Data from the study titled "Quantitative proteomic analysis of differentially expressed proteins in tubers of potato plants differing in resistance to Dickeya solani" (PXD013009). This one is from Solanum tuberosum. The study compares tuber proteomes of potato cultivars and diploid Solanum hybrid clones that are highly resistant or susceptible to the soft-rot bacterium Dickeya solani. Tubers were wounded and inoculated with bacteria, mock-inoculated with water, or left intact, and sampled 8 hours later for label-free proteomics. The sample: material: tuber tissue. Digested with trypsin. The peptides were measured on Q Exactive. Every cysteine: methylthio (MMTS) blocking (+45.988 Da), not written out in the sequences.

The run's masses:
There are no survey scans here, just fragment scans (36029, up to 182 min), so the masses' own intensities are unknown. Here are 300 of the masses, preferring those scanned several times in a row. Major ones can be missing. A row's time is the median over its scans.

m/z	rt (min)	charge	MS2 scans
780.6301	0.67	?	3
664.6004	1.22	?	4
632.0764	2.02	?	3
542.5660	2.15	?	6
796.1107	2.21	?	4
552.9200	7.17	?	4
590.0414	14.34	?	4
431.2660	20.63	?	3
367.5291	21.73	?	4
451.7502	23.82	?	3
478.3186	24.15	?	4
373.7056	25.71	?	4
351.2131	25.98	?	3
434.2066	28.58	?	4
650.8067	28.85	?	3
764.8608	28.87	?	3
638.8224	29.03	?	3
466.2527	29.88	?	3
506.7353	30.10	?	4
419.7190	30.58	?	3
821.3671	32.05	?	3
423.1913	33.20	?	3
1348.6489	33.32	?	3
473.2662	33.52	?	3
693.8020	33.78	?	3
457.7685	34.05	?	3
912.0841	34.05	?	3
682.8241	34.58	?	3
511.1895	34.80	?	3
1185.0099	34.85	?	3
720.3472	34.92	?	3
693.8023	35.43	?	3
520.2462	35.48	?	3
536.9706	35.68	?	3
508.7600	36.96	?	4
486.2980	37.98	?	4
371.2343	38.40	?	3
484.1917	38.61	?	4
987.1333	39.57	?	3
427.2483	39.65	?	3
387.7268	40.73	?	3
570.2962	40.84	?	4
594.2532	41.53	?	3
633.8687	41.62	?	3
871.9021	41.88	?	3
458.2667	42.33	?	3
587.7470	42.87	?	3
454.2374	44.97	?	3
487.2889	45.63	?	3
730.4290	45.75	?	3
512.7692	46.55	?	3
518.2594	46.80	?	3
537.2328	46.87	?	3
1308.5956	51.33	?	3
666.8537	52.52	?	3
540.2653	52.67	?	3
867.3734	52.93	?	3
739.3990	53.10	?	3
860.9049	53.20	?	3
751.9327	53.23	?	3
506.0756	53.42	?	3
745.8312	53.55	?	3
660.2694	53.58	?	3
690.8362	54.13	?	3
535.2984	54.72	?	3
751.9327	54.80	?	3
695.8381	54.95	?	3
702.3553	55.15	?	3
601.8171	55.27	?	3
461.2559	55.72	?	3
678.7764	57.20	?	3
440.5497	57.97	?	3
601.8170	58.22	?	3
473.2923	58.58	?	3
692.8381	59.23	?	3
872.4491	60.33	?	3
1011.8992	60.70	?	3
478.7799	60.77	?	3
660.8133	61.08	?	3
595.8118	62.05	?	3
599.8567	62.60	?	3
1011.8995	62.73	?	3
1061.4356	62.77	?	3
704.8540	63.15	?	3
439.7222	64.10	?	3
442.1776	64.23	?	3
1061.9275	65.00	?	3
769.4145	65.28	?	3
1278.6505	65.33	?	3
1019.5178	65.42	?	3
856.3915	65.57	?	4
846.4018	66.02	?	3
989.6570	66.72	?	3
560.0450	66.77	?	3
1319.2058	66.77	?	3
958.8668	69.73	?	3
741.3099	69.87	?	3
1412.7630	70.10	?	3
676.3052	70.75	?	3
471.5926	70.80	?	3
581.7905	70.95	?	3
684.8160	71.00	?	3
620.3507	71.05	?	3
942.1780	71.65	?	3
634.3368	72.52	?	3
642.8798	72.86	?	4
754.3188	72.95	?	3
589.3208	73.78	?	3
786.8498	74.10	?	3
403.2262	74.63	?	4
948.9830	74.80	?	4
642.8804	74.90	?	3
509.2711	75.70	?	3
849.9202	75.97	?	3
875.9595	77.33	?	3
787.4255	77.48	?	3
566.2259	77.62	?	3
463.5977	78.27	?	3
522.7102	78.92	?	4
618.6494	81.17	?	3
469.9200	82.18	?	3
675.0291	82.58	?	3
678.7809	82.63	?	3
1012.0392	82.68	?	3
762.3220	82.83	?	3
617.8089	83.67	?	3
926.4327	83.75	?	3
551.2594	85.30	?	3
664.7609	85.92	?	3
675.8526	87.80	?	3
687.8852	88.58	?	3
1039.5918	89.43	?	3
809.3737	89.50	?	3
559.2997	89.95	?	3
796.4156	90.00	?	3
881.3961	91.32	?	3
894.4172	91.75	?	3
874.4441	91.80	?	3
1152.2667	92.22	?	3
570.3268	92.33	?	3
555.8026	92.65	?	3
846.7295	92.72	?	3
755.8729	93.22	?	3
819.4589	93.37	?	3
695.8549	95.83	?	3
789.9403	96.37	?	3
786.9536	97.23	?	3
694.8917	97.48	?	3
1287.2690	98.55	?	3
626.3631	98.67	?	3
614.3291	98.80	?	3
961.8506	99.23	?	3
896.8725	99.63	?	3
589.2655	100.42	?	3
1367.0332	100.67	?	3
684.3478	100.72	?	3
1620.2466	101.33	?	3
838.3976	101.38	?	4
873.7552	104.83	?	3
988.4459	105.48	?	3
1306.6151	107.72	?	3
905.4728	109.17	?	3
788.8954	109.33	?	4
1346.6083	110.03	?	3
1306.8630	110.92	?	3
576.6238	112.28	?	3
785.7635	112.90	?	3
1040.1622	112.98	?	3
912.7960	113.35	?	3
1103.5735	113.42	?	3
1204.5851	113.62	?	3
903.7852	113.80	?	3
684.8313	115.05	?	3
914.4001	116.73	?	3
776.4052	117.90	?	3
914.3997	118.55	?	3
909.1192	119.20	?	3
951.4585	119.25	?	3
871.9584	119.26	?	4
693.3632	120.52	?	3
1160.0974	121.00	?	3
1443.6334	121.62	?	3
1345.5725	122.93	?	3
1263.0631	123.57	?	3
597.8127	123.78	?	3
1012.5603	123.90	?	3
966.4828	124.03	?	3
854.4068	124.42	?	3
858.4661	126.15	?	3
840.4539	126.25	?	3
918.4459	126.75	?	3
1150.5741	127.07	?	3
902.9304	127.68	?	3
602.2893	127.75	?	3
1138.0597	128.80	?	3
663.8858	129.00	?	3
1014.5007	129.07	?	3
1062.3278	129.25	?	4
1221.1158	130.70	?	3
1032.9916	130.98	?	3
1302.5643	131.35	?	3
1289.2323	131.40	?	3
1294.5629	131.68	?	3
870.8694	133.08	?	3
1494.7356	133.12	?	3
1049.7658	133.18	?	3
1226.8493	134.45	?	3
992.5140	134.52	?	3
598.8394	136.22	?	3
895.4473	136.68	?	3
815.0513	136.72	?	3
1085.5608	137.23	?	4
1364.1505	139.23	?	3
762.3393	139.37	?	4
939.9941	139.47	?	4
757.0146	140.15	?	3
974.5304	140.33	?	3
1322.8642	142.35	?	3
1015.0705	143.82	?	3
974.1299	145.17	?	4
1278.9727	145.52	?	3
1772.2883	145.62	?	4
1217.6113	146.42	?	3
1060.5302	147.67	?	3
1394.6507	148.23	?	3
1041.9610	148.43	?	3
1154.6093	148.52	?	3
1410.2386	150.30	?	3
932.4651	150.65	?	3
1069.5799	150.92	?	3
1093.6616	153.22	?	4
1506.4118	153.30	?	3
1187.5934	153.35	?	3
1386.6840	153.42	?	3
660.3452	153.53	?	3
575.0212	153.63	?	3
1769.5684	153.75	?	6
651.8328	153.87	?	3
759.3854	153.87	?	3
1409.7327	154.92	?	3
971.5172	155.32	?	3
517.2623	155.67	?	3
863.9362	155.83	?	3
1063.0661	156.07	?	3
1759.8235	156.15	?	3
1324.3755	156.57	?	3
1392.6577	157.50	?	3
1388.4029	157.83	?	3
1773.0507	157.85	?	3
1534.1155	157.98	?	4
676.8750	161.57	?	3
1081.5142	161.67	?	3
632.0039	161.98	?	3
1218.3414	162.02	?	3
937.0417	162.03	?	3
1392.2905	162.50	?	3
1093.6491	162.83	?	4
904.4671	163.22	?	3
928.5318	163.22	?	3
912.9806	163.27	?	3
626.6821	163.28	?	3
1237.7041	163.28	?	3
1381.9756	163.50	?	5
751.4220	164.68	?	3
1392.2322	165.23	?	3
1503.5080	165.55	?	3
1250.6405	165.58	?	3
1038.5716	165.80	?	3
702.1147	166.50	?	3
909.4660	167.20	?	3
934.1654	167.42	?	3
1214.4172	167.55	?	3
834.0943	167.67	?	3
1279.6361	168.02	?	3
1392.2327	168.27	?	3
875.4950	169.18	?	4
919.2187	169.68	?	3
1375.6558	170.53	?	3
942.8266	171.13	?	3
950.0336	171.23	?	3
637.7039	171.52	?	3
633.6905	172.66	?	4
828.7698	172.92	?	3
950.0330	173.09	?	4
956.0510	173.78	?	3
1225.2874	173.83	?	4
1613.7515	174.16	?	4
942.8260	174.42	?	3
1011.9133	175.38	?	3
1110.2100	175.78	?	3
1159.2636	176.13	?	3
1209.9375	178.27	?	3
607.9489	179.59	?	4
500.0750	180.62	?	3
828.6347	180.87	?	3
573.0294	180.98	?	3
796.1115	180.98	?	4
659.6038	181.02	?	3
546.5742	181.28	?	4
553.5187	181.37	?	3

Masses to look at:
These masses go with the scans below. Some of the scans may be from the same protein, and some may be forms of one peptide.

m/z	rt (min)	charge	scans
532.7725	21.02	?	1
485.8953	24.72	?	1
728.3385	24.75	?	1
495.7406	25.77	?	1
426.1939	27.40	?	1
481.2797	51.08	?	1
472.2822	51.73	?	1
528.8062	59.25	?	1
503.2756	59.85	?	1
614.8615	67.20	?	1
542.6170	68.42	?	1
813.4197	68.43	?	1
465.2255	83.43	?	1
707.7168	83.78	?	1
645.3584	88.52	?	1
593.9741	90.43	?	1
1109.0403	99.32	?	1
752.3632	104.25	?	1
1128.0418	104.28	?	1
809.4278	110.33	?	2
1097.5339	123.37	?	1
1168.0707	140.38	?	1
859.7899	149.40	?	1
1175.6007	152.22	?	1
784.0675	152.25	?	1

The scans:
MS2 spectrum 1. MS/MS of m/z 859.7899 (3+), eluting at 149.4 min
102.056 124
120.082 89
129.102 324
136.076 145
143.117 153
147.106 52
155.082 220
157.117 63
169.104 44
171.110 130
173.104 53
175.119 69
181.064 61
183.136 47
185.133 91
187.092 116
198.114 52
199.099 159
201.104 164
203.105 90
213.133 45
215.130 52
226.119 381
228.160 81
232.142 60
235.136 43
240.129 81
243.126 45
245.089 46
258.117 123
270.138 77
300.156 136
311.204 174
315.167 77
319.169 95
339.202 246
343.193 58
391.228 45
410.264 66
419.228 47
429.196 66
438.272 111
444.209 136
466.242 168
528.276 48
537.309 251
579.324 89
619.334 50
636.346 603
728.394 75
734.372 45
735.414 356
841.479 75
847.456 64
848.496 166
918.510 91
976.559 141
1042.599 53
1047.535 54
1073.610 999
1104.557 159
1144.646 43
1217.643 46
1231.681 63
Possible sequences:
  VKYVEDIAEGIESAPGALVGLFSGR (99%)
From: Enoyl reductase (ER) domain-containing protein (KY290_012051, A0ABQ7W4H3)
Annotation:
ion	m/z
y11	1073.610
y6	636.346
internal APG	226.119
y7	735.414
y11++	537.309
internal PGAL	339.202
internal PG	155.082
y4	466.242
y8	848.496
b10	1104.557
Y immonium	136.076
y10	976.559
internal DIA	300.156
E immonium	102.056
internal PGALV	438.272
y3	319.169
y5	579.324
F immonium	120.082
y15-H2O++	728.394
y1	175.119
internal EDIA	429.196
b7	847.456
y13	1231.681
y2	232.142
b9	1047.535
b11	1217.643
b6	734.372
y12	1144.646

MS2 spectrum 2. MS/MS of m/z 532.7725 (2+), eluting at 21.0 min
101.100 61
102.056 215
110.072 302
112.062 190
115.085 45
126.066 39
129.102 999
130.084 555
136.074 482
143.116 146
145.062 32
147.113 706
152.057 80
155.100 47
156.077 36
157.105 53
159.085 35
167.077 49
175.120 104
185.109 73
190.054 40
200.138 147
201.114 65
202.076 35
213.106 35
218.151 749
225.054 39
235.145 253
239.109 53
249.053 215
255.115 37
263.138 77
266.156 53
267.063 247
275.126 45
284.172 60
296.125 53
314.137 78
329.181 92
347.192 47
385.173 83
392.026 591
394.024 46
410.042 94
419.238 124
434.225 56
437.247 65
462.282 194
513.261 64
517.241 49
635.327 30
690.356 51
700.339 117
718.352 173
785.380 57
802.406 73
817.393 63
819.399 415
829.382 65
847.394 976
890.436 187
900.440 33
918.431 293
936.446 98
Possible sequences:
  YVRDPSEAK (99%)
From: HD/PDEase domain-containing protein (KY290_015764, A0ABQ7VTK2)
Annotation:
ion	m/z
y1-H2O	129.102
b7	847.394
y2	218.151
y1	147.113
y1-NH3	130.084
Y immonium	136.074
a7	819.399
b8	918.431
a2	235.145
E immonium	102.056
a8	890.436
b6	718.352
y2-H2O	200.138
b3	419.238
b6-H2O	700.339
y3-H2O	329.181
internal PSEA	385.173
internal PSE	314.137
b2	263.138
y7	802.406
b7-H2O	829.382
y5-H2O	513.261
y7-NH3	785.380
y4	434.225
internal PSE-H2O	296.125
a6	690.356
b4-NH3	517.241
y3	347.192

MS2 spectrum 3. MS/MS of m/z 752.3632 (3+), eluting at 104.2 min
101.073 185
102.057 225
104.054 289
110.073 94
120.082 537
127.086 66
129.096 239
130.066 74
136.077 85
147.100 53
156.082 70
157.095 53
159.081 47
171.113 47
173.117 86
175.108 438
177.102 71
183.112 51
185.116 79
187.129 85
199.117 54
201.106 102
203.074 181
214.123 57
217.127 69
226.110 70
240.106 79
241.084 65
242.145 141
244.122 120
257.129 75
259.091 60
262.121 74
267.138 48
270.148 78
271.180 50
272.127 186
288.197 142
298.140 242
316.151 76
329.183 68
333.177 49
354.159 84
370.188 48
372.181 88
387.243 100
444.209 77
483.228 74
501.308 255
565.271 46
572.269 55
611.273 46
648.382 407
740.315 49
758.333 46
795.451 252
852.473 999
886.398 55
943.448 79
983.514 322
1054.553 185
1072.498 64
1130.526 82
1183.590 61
Possible sequences:
  DSLQQDKQEEAMGFFNVIR (99%)
From: Nudix hydrolase domain-containing protein (KY290_035353, A0ABQ7U9F4)
Annotation:
ion	m/z
y7	852.473
F immonium	120.082
y5	648.382
y8	983.514
M immonium	104.054
y4	501.308
y6	795.451
b3-H2O	298.140
y9	1054.553
b8	943.448
b4	444.209
b3	316.151
internal SLQ	329.183
b9	1072.498
y10	1183.590
internal EE	259.091
b5	572.269
y2-NH3	271.180

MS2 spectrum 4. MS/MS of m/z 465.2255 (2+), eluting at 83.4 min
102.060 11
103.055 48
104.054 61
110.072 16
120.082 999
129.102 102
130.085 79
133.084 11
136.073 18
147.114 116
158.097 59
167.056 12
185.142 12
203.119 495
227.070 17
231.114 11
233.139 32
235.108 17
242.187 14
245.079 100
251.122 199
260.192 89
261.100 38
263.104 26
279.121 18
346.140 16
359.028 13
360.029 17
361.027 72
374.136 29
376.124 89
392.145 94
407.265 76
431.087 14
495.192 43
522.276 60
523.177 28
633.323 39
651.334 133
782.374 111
Possible sequences:
  FMEDFLK (98%)
From: HD/PDEase domain-containing protein (KY290_015764, A0ABQ7VTK2)
Annotation:
ion	m/z
F immonium	120.082
a2	251.122
y5	651.334
y1	147.114
y6	782.374
y1-H2O	129.102
internal ED	245.079
internal EDF	392.145
y2	260.192
y1-NH3	130.085
y3	407.265
M immonium	104.054
a4	495.192
y5-H2O	633.323
internal EDF-H2O	374.136
b4	523.177
internal DF	263.104
b2	279.121
internal DF-CO	235.108
y2-H2O	242.187

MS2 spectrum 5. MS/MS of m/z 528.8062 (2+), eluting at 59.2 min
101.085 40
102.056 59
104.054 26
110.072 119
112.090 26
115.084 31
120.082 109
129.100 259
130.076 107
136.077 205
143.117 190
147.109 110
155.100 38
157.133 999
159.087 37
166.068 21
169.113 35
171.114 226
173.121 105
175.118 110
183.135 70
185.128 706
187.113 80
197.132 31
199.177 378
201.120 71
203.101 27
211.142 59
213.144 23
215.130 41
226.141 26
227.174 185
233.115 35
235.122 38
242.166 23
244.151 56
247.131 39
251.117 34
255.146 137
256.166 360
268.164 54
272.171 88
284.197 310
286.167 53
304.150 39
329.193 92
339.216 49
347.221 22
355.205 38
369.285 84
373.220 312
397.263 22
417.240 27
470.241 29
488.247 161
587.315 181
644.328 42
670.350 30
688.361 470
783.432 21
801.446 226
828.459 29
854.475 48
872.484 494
Possible sequences:
  AIALTVDTPR (99%)
From: (S)-2-hydroxy-acid oxidase (KY290_004733, A0ABQ7WDI1)
Annotation:
ion	m/z
a2	157.133
b2	185.128
y8	872.484
y6	688.361
b3	256.166
y3	373.220
y7	801.446
y5	587.315
y4	488.247
y2-NH3	255.146
y1	175.118
y2	272.171
y8-H2O	854.475
y3-H2O	355.205
y6-H2O	670.350
y4-H2O	470.241
y7-H2O	783.432

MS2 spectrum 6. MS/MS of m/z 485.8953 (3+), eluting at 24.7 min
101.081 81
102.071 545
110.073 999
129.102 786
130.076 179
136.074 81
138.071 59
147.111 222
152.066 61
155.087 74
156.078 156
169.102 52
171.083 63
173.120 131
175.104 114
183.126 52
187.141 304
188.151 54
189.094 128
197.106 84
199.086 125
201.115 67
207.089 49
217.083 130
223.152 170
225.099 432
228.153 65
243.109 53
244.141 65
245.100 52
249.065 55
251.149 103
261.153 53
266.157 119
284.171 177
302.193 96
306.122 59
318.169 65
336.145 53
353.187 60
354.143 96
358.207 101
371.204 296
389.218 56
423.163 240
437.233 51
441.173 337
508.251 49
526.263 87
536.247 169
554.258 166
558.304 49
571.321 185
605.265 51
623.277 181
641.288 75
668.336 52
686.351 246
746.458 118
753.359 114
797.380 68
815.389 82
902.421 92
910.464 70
Possible sequences:
  HSESLSEDSISHK (99%)
From: Nudix hydrolase domain-containing protein (KY290_035353, A0ABQ7U9F4)
Annotation:
ion	m/z
H immonium	110.073
y1-H2O	129.102
b2	225.099
b4	441.173
y3	371.204
y6	686.351
b4-H2O	423.163
y1	147.111
y5	571.321
b6-H2O	623.277
y2	284.171
b5-H2O	536.247
b5	554.258
internal SE	217.083
b3	354.143
y8	902.421
a5	526.263
a2	197.106
y7	815.389
b6	641.288
y7-H2O	797.380
y3-H2O	353.187
y6-H2O	668.336
b2-H2O	207.089
y9++	508.251

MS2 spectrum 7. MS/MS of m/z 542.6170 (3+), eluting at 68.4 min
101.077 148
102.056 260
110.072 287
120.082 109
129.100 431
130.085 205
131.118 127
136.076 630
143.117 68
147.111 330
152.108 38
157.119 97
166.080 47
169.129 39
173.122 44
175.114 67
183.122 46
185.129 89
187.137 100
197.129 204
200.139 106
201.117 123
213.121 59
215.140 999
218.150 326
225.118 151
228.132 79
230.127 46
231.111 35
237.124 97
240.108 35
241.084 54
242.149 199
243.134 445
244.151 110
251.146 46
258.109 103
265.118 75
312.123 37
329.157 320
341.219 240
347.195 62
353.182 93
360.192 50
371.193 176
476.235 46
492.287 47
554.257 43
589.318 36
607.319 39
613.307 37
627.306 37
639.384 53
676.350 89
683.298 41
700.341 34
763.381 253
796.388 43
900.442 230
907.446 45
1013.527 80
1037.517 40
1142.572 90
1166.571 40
Possible sequences:
  LELQELHSSLEEAK (98%)
From: Nudix hydrolase domain-containing protein (KY290_035353, A0ABQ7U9F4)
Annotation:
ion	m/z
a2	215.140
b2	243.134
y1	147.111
y2	218.150
H immonium	110.072
E immonium	102.056
y7	763.381
y8	900.442
y1-NH3	130.085
internal LQ	242.149
internal ELQ	371.193
y2-H2O	200.139
internal QE	258.109
internal ELQ-H2O	353.182
y10	1142.572
y6	676.350
y9	1013.527
y3	347.195
y4	476.235
b9	1037.517
y11-NH3++	627.306
y5	589.318

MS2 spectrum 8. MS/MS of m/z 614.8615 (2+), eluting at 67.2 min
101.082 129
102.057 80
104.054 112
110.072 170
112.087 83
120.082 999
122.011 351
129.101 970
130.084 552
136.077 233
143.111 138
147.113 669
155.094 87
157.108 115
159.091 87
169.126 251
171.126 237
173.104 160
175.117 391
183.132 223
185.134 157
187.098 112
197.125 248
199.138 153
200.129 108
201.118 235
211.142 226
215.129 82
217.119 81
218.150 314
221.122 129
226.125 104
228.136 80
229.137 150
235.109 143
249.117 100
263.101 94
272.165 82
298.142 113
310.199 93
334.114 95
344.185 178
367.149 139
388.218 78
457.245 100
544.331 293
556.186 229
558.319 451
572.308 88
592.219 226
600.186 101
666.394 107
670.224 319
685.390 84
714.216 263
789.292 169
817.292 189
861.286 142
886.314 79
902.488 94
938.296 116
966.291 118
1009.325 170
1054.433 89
Possible sequences:
  IPVFLDGGVRR (55%)
From: (S)-2-hydroxy-acid oxidase (KY290_004733, A0ABQ7WDI1), if the peptide is right
Annotation:
ion	m/z
F immonium	120.082
y10++	558.319
y1	175.117
y5	544.331
b2	211.142
y1-H2O	157.108
y8-NH3	902.488
b6	685.390
R-NH3 immonium	112.087

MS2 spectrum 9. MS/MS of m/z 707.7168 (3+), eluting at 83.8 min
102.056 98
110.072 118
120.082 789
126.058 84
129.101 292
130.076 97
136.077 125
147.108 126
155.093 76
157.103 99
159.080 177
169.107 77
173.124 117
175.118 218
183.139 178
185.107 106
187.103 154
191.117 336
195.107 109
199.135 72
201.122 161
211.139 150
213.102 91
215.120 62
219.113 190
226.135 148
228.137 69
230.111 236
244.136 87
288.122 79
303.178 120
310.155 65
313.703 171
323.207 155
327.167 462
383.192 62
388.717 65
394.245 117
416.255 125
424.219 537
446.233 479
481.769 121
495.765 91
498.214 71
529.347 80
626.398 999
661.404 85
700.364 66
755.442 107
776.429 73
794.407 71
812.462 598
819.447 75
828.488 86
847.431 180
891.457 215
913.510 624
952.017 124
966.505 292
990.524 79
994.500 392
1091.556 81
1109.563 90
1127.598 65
Possible sequences:
  FAPPKAPGIDDVTGEPLIQR (98%)
From: adenylate kinase (KY290_019881, A0ABQ7VKG0)
Annotation:
ion	m/z
y5	626.398
F immonium	120.082
y8	913.510
y7	812.462
a2	191.117
y1	175.118
b2	219.113
y5++	313.703
internal VT	201.122
internal PPK	323.207
y18++	952.017
y2	303.178
internal APPK	394.245
y6	755.442
E immonium	102.056
b11	1109.563
b11-H2O	1091.556
y4	529.347
y10	1127.598
internal PGID	383.192

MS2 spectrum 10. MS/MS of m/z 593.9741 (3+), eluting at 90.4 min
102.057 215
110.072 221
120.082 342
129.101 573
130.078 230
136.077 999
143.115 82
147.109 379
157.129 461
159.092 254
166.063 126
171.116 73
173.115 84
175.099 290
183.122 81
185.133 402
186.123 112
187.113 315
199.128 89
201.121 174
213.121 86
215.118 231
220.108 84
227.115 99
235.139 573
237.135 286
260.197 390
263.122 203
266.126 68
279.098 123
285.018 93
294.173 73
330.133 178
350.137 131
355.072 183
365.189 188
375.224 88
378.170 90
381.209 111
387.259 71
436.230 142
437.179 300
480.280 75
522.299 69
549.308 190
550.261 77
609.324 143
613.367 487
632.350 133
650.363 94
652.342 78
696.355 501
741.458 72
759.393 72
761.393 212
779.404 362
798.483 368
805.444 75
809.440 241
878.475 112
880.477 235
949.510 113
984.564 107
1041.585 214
Possible sequences:
  VYDVDFGWGKPEIVR (99%)
From: BAHD acyltransferase DCR (KY290_018011, A0ABQ7VDS9)
Annotation:
ion	m/z
Y immonium	136.077
y5	613.367
y7	798.483
F immonium	120.082
W immonium	159.092
E immonium	102.057
y9	1041.585
y8	984.564
b3	378.170
y11++	652.342
y6	741.458
y13++	759.393

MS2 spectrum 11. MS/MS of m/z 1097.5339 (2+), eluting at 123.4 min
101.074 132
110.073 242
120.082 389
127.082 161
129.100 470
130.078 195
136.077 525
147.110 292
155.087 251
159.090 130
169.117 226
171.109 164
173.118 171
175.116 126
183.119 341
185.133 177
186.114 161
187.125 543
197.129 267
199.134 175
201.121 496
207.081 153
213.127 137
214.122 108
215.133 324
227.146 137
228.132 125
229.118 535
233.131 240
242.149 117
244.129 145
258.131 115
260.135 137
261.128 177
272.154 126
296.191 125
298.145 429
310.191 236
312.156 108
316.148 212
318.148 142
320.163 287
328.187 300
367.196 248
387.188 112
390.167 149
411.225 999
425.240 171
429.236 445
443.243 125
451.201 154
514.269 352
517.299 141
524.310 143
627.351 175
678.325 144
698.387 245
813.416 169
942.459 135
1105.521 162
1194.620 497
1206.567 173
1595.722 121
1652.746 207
Possible sequences:
  LDVTIGPYETYEDALFGYK (99%)
From: Nudix hydrolase domain-containing protein (KY290_035353, A0ABQ7U9F4)
Annotation:
ion	m/z
b4-H2O	411.225
b2	229.118
Y immonium	136.077
a2	201.121
b4	429.236
F immonium	120.082
y4	514.269
b3	328.187
y1	147.110
y3	367.196
y6	698.387
internal DVT	316.148
y14	1652.746
y5	627.351
y10	1206.567
y7	813.416
y9	1105.521
internal PYE	390.167
b5-H2O	524.310
y8	942.459
y13	1595.722

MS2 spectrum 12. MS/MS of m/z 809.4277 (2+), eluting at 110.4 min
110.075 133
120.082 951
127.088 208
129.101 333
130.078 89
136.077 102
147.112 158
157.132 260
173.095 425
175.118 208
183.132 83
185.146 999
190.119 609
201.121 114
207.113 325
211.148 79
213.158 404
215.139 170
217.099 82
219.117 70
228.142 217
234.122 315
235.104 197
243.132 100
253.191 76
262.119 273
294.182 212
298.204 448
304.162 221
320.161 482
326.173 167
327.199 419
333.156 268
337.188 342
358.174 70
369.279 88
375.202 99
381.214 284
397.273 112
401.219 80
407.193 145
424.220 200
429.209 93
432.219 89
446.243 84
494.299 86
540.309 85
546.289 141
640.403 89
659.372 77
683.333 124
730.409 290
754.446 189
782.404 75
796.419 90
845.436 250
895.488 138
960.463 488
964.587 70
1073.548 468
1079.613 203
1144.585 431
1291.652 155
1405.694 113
Possible sequences:
  VLNFAIDDAILEER (99%)
From: adenylate kinase (KY290_019881, A0ABQ7VKG0)
Annotation:
ion	m/z
F immonium	120.082
y8	960.463
y9	1073.548
y10	1144.585
b3	327.199
b2	213.158
y6	730.409
internal NFA	333.156
y7	845.436
y2	304.162
y1	175.118
y11	1291.652
y4	546.289
y12	1405.694
internal LNF	375.202
internal LNFA	446.243
y5	659.372

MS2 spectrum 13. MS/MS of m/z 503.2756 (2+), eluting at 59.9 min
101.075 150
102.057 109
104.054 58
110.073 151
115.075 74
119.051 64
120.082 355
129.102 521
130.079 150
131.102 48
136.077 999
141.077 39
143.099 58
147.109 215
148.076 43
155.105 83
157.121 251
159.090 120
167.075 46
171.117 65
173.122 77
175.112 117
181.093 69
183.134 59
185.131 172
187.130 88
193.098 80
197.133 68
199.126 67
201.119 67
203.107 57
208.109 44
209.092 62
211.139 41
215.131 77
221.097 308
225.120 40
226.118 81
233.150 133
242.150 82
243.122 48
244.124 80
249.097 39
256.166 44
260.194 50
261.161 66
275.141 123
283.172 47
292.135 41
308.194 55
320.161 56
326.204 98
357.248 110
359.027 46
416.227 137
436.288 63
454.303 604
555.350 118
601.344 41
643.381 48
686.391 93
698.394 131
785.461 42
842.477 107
Possible sequences:
  YGVMTPPLK (99%)
From: Nudix hydrolase domain-containing protein (KY290_035353, A0ABQ7U9F4)
Annotation:
ion	m/z
Y immonium	136.077
y4	454.303
y1-H2O	129.102
y5	555.350
y3	357.248
y8	842.477
y6	686.391
a2	193.098
y4-H2O	436.288
M immonium	104.054
b3	320.161
y2	260.194
y7	785.461

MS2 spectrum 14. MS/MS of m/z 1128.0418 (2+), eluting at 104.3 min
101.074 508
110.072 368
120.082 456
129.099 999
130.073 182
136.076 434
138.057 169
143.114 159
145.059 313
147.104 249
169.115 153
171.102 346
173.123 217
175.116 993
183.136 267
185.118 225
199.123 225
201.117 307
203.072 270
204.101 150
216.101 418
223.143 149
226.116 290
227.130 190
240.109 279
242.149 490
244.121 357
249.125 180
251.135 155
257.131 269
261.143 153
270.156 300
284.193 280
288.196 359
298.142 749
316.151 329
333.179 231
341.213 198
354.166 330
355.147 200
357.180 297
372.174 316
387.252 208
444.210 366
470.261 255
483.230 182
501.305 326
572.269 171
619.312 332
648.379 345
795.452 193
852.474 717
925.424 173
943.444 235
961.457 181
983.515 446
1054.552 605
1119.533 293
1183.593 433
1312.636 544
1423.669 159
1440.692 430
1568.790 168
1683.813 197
Same neutral mass as scan 3, at another charge and at about the same time. Shared peaks include scan 3's b5, b8, y5, y6, y7, y8, y9 and y10.
Possible sequences:
  DSLQQDKQEEAMGFFNVIR (99%)
From: Nudix hydrolase domain-containing protein (KY290_035353, A0ABQ7U9F4)
Annotation:
ion	m/z
y1	175.116
b3-H2O	298.142
y7	852.474
y9	1054.552
y11	1312.636
internal LQ	242.149
F immonium	120.082
y8	983.515
y10	1183.593
y12	1440.692
b4	444.210
y5	648.379
b3	316.151
parent-NH3++	1119.533
b8	943.444
y14	1683.813
y6	795.452
y16-H2O++	961.457
b5	572.269
y13	1568.790
y12-NH3	1423.669

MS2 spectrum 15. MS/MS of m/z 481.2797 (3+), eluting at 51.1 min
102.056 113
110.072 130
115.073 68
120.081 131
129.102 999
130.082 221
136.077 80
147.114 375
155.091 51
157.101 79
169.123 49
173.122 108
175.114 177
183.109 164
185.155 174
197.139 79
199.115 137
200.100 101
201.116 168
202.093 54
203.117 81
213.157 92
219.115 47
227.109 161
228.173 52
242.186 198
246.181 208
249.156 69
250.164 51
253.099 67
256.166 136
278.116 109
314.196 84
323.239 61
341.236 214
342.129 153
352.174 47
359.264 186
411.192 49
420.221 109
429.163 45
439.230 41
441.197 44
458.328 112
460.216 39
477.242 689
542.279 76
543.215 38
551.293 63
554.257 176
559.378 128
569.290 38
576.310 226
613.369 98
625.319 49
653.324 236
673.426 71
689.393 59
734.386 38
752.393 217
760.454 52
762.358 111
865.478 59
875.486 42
Possible sequences:
  LKVPEDSNTVLVK (99%)
From: Enoyl reductase (ER) domain-containing protein (KY290_012051, A0ABQ7W4H3)
Annotation:
ion	m/z
y1-H2O	129.102
y1	147.114
b7-NH3	752.393
y2	246.181
b2	242.186
y3	359.264
internal PED	342.129
y5	559.378
E immonium	102.056
y4	458.328
b10++	542.279
y6	673.426
y10++	551.293
b3-H2O	323.239
y7	760.454
internal PEDS	429.163
internal VPED	441.197
y8	875.486

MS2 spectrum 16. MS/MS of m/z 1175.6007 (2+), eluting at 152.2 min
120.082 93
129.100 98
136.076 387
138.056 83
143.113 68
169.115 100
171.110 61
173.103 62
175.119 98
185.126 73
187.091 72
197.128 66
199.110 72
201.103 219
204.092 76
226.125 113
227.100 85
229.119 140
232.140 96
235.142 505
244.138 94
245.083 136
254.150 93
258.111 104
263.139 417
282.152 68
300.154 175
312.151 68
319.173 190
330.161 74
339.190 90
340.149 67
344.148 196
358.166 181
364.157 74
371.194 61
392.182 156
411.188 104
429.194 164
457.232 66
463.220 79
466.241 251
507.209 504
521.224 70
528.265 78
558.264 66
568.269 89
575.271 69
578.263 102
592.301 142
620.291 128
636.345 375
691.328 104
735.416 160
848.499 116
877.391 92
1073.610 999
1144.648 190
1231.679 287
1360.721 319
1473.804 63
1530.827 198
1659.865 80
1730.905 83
Relative to scan 1, this peptide measures about 227.16 Da lighter. The peaks in common include that scan's y3, y4, y6, y7, y8, y11, y12 and y13. Shifted by that mass: scan 1's b6 to 507.209 (b4 here), b7 to 620.291 (b5 here), b10 to 877.391 (b8 here).
Possible sequences:
  YVEDIAEGIESAPGALVGLFSGR (99%)
From: Enoyl reductase (ER) domain-containing protein (KY290_012051, A0ABQ7W4H3)
Annotation:
ion	m/z
y11	1073.610
a2	235.142
b4	507.209
b2	263.139
Y immonium	136.076
y6	636.345
y14	1360.721
y13	1231.679
y4	466.241
y16	1530.827
y12	1144.648
y3	319.173
internal DIA	300.154
y7	735.416
b3	392.182
a5	592.301
internal VE	229.119
b5	620.291
y8	848.499
b6	691.328
y1	175.119
y2	232.140
F immonium	120.082
b8	877.391
y18	1730.905
y17	1659.865
internal VEDI	457.232
y15	1473.804
internal IAEG	371.194

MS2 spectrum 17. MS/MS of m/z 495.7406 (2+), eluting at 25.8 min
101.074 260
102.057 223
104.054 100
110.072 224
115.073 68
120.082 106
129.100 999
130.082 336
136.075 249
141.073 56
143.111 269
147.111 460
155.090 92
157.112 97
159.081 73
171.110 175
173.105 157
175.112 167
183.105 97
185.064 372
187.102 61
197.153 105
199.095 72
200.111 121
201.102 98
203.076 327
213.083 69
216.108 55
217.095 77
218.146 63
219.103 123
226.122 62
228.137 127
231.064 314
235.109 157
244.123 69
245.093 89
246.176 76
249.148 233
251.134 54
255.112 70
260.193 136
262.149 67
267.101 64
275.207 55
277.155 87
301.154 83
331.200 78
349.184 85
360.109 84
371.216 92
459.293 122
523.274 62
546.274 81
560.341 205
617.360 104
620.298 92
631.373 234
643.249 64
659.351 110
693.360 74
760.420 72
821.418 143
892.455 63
Possible sequences:
  DDEATAQLK (99%)
From: Nudix hydrolase domain-containing protein (KY290_035353, A0ABQ7U9F4)
Annotation:
ion	m/z
y1	147.111
b2	231.064
y6	631.373
y5	560.341
y2	260.193
y4	459.293
b3	360.109
y7	760.420

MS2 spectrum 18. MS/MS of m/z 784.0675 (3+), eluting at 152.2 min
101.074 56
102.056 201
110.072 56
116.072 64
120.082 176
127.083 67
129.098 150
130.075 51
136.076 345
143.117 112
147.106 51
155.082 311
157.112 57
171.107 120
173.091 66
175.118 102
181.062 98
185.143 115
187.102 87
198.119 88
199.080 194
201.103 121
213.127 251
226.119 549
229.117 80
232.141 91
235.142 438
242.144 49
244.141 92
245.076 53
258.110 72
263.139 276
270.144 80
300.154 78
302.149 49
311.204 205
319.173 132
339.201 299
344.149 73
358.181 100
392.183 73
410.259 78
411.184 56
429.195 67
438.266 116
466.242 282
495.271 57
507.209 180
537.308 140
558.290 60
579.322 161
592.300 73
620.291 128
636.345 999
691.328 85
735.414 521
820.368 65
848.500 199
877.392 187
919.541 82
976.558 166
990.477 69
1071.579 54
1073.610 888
Same neutral mass as scan 16, in a different charge state and at about the same time. Recurring here: scan 16's y1, y2, y3, y4, y6, y7, y8 and y11.
Possible sequences:
  YVEDIAEGIESAPGALVGLFSGR (99%)
From: Enoyl reductase (ER) domain-containing protein (KY290_012051, A0ABQ7W4H3)
Annotation:
ion	m/z
y6	636.345
y11	1073.610
internal APG	226.119
y7	735.414
a2	235.142
Y immonium	136.076
internal PG	155.082
internal PGAL	339.201
y4	466.242
b2	263.139
E immonium	102.056
y8	848.500
b8	877.392
b4	507.209
F immonium	120.082
y10	976.558
y5	579.322
y11++	537.308
y3	319.173
b5	620.291
y1	175.118
y2	232.141
b6	691.328
y9	919.541
internal VE	229.117
internal DIA	300.154
a5	592.300
b3	392.183
internal AEG	258.110
b9	990.477
internal EDIA	429.195
b7	820.368
internal ED	245.076
y3-NH3	302.149

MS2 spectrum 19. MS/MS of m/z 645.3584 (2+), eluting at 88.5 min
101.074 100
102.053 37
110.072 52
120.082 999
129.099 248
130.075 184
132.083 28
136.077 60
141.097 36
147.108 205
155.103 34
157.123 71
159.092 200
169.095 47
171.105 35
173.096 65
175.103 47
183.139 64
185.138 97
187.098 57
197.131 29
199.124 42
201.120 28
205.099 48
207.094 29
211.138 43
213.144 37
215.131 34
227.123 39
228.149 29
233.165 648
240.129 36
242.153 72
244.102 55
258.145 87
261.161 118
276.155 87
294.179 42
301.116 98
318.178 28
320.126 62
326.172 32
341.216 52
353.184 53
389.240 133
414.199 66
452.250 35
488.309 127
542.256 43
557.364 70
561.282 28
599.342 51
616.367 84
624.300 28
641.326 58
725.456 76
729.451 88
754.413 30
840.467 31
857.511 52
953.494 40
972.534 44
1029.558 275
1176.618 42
Possible sequences:
  LFGDQLQVLEK (99%)
From: Nudix hydrolase domain-containing protein (KY290_035353, A0ABQ7U9F4)
Annotation:
ion	m/z
F immonium	120.082
a2	233.165
y9	1029.558
y3	389.240
y4	488.309
b2	261.161
internal GDQ	301.116
y6	729.451
y2	276.155
y2-H2O	258.145
y5	616.367
internal GDQL	414.199
internal FGD	320.126
internal LQV	341.216
y7	857.511
y5-NH3	599.342
internal FG	205.099
y8	972.534
y10	1176.618
E immonium	102.053
b3	318.178

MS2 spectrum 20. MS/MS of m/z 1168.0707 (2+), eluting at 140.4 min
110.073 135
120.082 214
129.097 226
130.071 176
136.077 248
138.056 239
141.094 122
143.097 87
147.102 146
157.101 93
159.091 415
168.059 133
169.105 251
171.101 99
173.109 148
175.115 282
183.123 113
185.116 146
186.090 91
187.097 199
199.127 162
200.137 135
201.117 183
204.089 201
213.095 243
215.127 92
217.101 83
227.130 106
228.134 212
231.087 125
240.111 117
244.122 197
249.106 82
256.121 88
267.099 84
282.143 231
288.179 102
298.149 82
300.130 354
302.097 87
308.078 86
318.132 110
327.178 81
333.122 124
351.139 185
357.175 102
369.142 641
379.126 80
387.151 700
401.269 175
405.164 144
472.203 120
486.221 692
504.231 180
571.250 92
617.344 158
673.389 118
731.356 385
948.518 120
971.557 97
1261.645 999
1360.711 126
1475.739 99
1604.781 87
Possible sequences:
  (ac)-STSSVNLEDVPSESLMSELLR (90%)
From: adenylate kinase (KY290_019881, A0ABQ7VKG0)
Annotation:
ion	m/z
y11	1261.645
b4-H2O	387.151
b5-H2O	486.221
b7	731.356
b5	504.231
b4	405.164
y12	1360.711
y8	948.518
internal NLED	472.203
b3	318.132
internal NLE	357.175
y13	1475.739
y14	1604.781

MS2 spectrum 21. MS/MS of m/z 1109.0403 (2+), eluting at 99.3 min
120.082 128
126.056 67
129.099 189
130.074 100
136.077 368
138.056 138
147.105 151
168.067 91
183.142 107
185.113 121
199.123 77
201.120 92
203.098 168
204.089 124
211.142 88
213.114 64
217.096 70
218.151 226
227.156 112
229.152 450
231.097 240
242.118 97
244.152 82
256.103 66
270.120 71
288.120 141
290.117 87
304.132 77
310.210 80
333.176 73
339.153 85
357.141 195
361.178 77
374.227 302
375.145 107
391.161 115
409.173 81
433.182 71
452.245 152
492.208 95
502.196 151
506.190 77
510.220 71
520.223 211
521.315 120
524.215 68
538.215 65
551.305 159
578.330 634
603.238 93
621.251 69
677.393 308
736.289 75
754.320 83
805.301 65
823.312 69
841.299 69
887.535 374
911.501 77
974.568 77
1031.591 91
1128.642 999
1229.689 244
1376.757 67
Possible sequences:
  TEGSYTDSFTPGSPIVGFGVAK (99%)
From: Enoyl reductase (ER) domain-containing protein (KY290_012051, A0ABQ7W4H3)
Annotation:
ion	m/z
y12	1128.642
y6	578.330
y9	887.535
Y immonium	136.077
y7	677.393
y13	1229.689
b2	231.097
y2	218.151
b4-H2O	357.141
b3	288.120
F immonium	120.082
y2-NH3	201.120
y11	1031.591
internal GSYT	409.173
internal PIV	310.210
y10	974.568
a5	510.220
b6-H2O	621.251
b8-H2O	823.312
y14	1376.757
b5	538.215

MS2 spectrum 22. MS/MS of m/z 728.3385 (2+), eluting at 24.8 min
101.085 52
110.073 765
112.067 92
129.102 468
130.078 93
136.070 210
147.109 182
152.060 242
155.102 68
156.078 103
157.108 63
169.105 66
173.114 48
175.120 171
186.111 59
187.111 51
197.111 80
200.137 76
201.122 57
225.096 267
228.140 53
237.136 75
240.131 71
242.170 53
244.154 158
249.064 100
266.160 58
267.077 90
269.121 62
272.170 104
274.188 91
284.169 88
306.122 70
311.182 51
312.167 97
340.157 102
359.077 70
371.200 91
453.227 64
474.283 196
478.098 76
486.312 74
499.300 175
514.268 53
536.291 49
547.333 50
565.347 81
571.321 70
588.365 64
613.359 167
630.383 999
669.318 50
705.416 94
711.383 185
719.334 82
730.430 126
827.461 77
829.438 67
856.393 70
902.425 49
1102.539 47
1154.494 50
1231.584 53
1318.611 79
The same neutral mass as scan 6, in a different charge state and at about the same time. The peaks in common include scan 6's b2, y2, y3, y5 and y8.
Possible sequences:
  HSESLSEDSISHK (99%)
From: Nudix hydrolase domain-containing protein (KY290_035353, A0ABQ7U9F4)
Annotation:
ion	m/z
H immonium	110.073
y1-H2O	129.102
b2	225.096
y3	371.200
y2	284.169
parent-H2O++	719.334
y12	1318.611
y5	571.321
y2-H2O	266.160
y11	1231.584
y6-NH3	669.318
b11-H2O	1154.494
y8	902.425
y10	1102.539

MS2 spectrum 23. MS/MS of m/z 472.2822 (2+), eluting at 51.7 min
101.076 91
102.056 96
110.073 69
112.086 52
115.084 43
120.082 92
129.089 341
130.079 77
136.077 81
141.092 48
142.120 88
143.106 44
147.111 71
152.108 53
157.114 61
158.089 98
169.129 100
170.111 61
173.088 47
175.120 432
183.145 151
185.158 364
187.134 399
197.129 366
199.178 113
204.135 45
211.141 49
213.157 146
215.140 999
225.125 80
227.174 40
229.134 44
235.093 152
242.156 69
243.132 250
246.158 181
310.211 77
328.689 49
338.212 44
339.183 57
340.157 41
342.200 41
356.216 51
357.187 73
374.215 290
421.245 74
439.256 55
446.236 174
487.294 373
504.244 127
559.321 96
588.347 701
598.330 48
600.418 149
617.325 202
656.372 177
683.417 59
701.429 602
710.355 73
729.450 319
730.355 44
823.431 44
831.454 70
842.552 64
Possible sequences:
  EILTIQAR (99%)
From: Nudix hydrolase domain-containing protein (KY290_035353, A0ABQ7U9F4)
Annotation:
ion	m/z
a2	215.140
y5	588.347
y6	701.429
y1	175.120
y4	487.294
y3	374.215
b2	243.132
y2	246.158
a1	102.056
b2-H2O	225.125
y3-NH3	357.187
y6-H2O	683.417
b4-H2O	439.256
R-NH3 immonium	112.086
b3	356.216
b3-H2O	338.212
y2-NH3	229.134
internal IL	227.174

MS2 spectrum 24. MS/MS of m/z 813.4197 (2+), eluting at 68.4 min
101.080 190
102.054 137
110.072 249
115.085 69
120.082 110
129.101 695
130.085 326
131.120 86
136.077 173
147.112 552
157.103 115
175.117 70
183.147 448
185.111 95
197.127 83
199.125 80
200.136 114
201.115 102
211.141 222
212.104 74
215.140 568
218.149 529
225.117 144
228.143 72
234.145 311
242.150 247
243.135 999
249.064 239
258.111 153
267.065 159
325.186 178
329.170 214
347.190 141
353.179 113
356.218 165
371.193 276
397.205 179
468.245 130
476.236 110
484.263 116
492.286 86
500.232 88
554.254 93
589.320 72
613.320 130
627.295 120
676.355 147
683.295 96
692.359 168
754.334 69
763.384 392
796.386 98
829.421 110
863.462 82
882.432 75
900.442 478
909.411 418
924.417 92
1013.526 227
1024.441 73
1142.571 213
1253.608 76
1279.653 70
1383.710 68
Same neutral mass as scan 7, in a different charge state and at about the same time. Recurring here: that scan's y3, y4, y5, y6, y7, y8, y9 and y10.
Possible sequences:
  LELQELHSSLEEAK (99%)
From: Nudix hydrolase domain-containing protein (KY290_035353, A0ABQ7U9F4)
Annotation:
ion	m/z
b2	243.135
y1-H2O	129.101
a2	215.140
y1	147.112
y2	218.149
y8	900.442
y7	763.384
y1-NH3	130.085
internal ELQ	371.193
H immonium	110.072
internal LQ	242.150
y9	1013.526
y10	1142.571
y12++	692.359
b3	356.218
y6	676.355
y3	347.190
E immonium	102.054
b5	613.320
internal ELQ-H2O	353.179
y4	476.236
internal ELQE	500.232
b7	863.462
y11-NH3	1253.608
y8-H2O	882.432
y5	589.320
b11	1279.653
y12	1383.710

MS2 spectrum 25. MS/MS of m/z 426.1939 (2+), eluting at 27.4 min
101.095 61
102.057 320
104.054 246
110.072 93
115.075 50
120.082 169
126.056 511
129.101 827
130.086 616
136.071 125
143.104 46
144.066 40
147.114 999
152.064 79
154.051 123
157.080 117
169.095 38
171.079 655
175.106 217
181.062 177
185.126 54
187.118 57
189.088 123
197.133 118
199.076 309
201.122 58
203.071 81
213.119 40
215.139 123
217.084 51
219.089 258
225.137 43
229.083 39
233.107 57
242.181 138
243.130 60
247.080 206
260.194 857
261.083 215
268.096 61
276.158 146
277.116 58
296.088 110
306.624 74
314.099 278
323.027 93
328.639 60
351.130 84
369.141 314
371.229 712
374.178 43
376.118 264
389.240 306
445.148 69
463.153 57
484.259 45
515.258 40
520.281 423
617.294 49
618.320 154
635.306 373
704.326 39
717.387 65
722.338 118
Possible sequences:
  ESDMELK (99%)
From: Enoyl reductase (ER) domain-containing protein (KY290_012051, A0ABQ7W4H3)
Annotation:
ion	m/z
y1	147.114
y2	260.194
y1-H2O	129.101
y3-H2O	371.229
y1-NH3	130.086
y4	520.281
y5	635.306
a1	102.057
y3	389.240
b3-H2O	314.099
internal DME	376.118
M immonium	104.054
a2	189.088
y6	722.338
b4	463.153
b2	217.084
y5-H2O	617.294
internal MEL	374.178
y6-H2O	704.326

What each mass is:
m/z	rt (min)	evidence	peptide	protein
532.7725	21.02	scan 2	YVRDPSEAK	HD/PDEase domain-containing protein (A0ABQ7VTK2)
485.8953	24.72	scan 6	HSESLSEDSISHK	Nudix hydrolase domain-containing protein (A0ABQ7U9F4)
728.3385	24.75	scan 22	HSESLSEDSISHK	Nudix hydrolase domain-containing protein (A0ABQ7U9F4)
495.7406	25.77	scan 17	DDEATAQLK	Nudix hydrolase domain-containing protein (A0ABQ7U9F4)
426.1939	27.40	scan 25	ESDMELK	Enoyl reductase (ER) domain-containing protein (A0ABQ7W4H3)
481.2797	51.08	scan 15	LKVPEDSNTVLVK	Enoyl reductase (ER) domain-containing protein (A0ABQ7W4H3)
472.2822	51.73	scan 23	EILTIQAR	Nudix hydrolase domain-containing protein (A0ABQ7U9F4)
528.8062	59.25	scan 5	AIALTVDTPR	(S)-2-hydroxy-acid oxidase (A0ABQ7WDI1)
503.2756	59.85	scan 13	YGVMTPPLK	Nudix hydrolase domain-containing protein (A0ABQ7U9F4)
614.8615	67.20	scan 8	IPVFLDGGVRR (uncertain)	(S)-2-hydroxy-acid oxidase (A0ABQ7WDI1), if the peptide is right
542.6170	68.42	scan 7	LELQELHSSLEEAK	Nudix hydrolase domain-containing protein (A0ABQ7U9F4)
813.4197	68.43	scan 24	LELQELHSSLEEAK	Nudix hydrolase domain-containing protein (A0ABQ7U9F4)
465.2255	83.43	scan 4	FMEDFLK	HD/PDEase domain-containing protein (A0ABQ7VTK2)
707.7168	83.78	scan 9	FAPPKAPGIDDVTGEPLIQR	adenylate kinase (A0ABQ7VKG0)
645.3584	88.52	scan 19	LFGDQLQVLEK	Nudix hydrolase domain-containing protein (A0ABQ7U9F4)
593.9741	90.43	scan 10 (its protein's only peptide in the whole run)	VYDVDFGWGKPEIVR	BAHD acyltransferase DCR (A0ABQ7VDS9) (rests on one peptide)
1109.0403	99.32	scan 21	TEGSYTDSFTPGSPIVGFGVAK	Enoyl reductase (ER) domain-containing protein (A0ABQ7W4H3)
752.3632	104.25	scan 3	DSLQQDKQEEAMGFFNVIR	Nudix hydrolase domain-containing protein (A0ABQ7U9F4)
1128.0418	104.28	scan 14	DSLQQDKQEEAMGFFNVIR	Nudix hydrolase domain-containing protein (A0ABQ7U9F4)
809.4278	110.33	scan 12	VLNFAIDDAILEER	adenylate kinase (A0ABQ7VKG0)
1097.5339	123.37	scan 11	LDVTIGPYETYEDALFGYK	Nudix hydrolase domain-containing protein (A0ABQ7U9F4)
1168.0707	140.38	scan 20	(ac)-STSSVNLEDVPSESLMSELLR	adenylate kinase (A0ABQ7VKG0)
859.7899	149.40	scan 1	VKYVEDIAEGIESAPGALVGLFSGR	Enoyl reductase (ER) domain-containing protein (A0ABQ7W4H3)
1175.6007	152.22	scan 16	YVEDIAEGIESAPGALVGLFSGR	Enoyl reductase (ER) domain-containing protein (A0ABQ7W4H3)
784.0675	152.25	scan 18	YVEDIAEGIESAPGALVGLFSGR	Enoyl reductase (ER) domain-containing protein (A0ABQ7W4H3)

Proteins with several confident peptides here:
- Scans 1, 15, 16, 18, 21 and 25: 5 peptides of Enoyl reductase (ER) domain-containing protein (KY290_012051, A0ABQ7W4H3). These scans cover residues 22-28, 34-46, 63-84 and 307-331 of its 343 residues.
- Scans 2 and 4: 2 peptides of HD/PDEase domain-containing protein (KY290_015764, A0ABQ7VTK2). These scans cover residues 81-89 and 218-224 of its 234 residues.
- Scans 3, 6, 7, 11, 13, 14, 17, 19, 22, 23 and 24: 8 peptides of Nudix hydrolase domain-containing protein (KY290_035353, A0ABQ7U9F4). These scans cover residues 351-369, 371-383, 456-474, 485-504, 624-637, 725-732 and 745-753 of its 820 residues.
- Scans 9, 12 and 20: 3 peptides of adenylate kinase (KY290_019881, A0ABQ7VKG0). These scans cover residues 2-22, 141-154 and 172-191 of its 244 residues.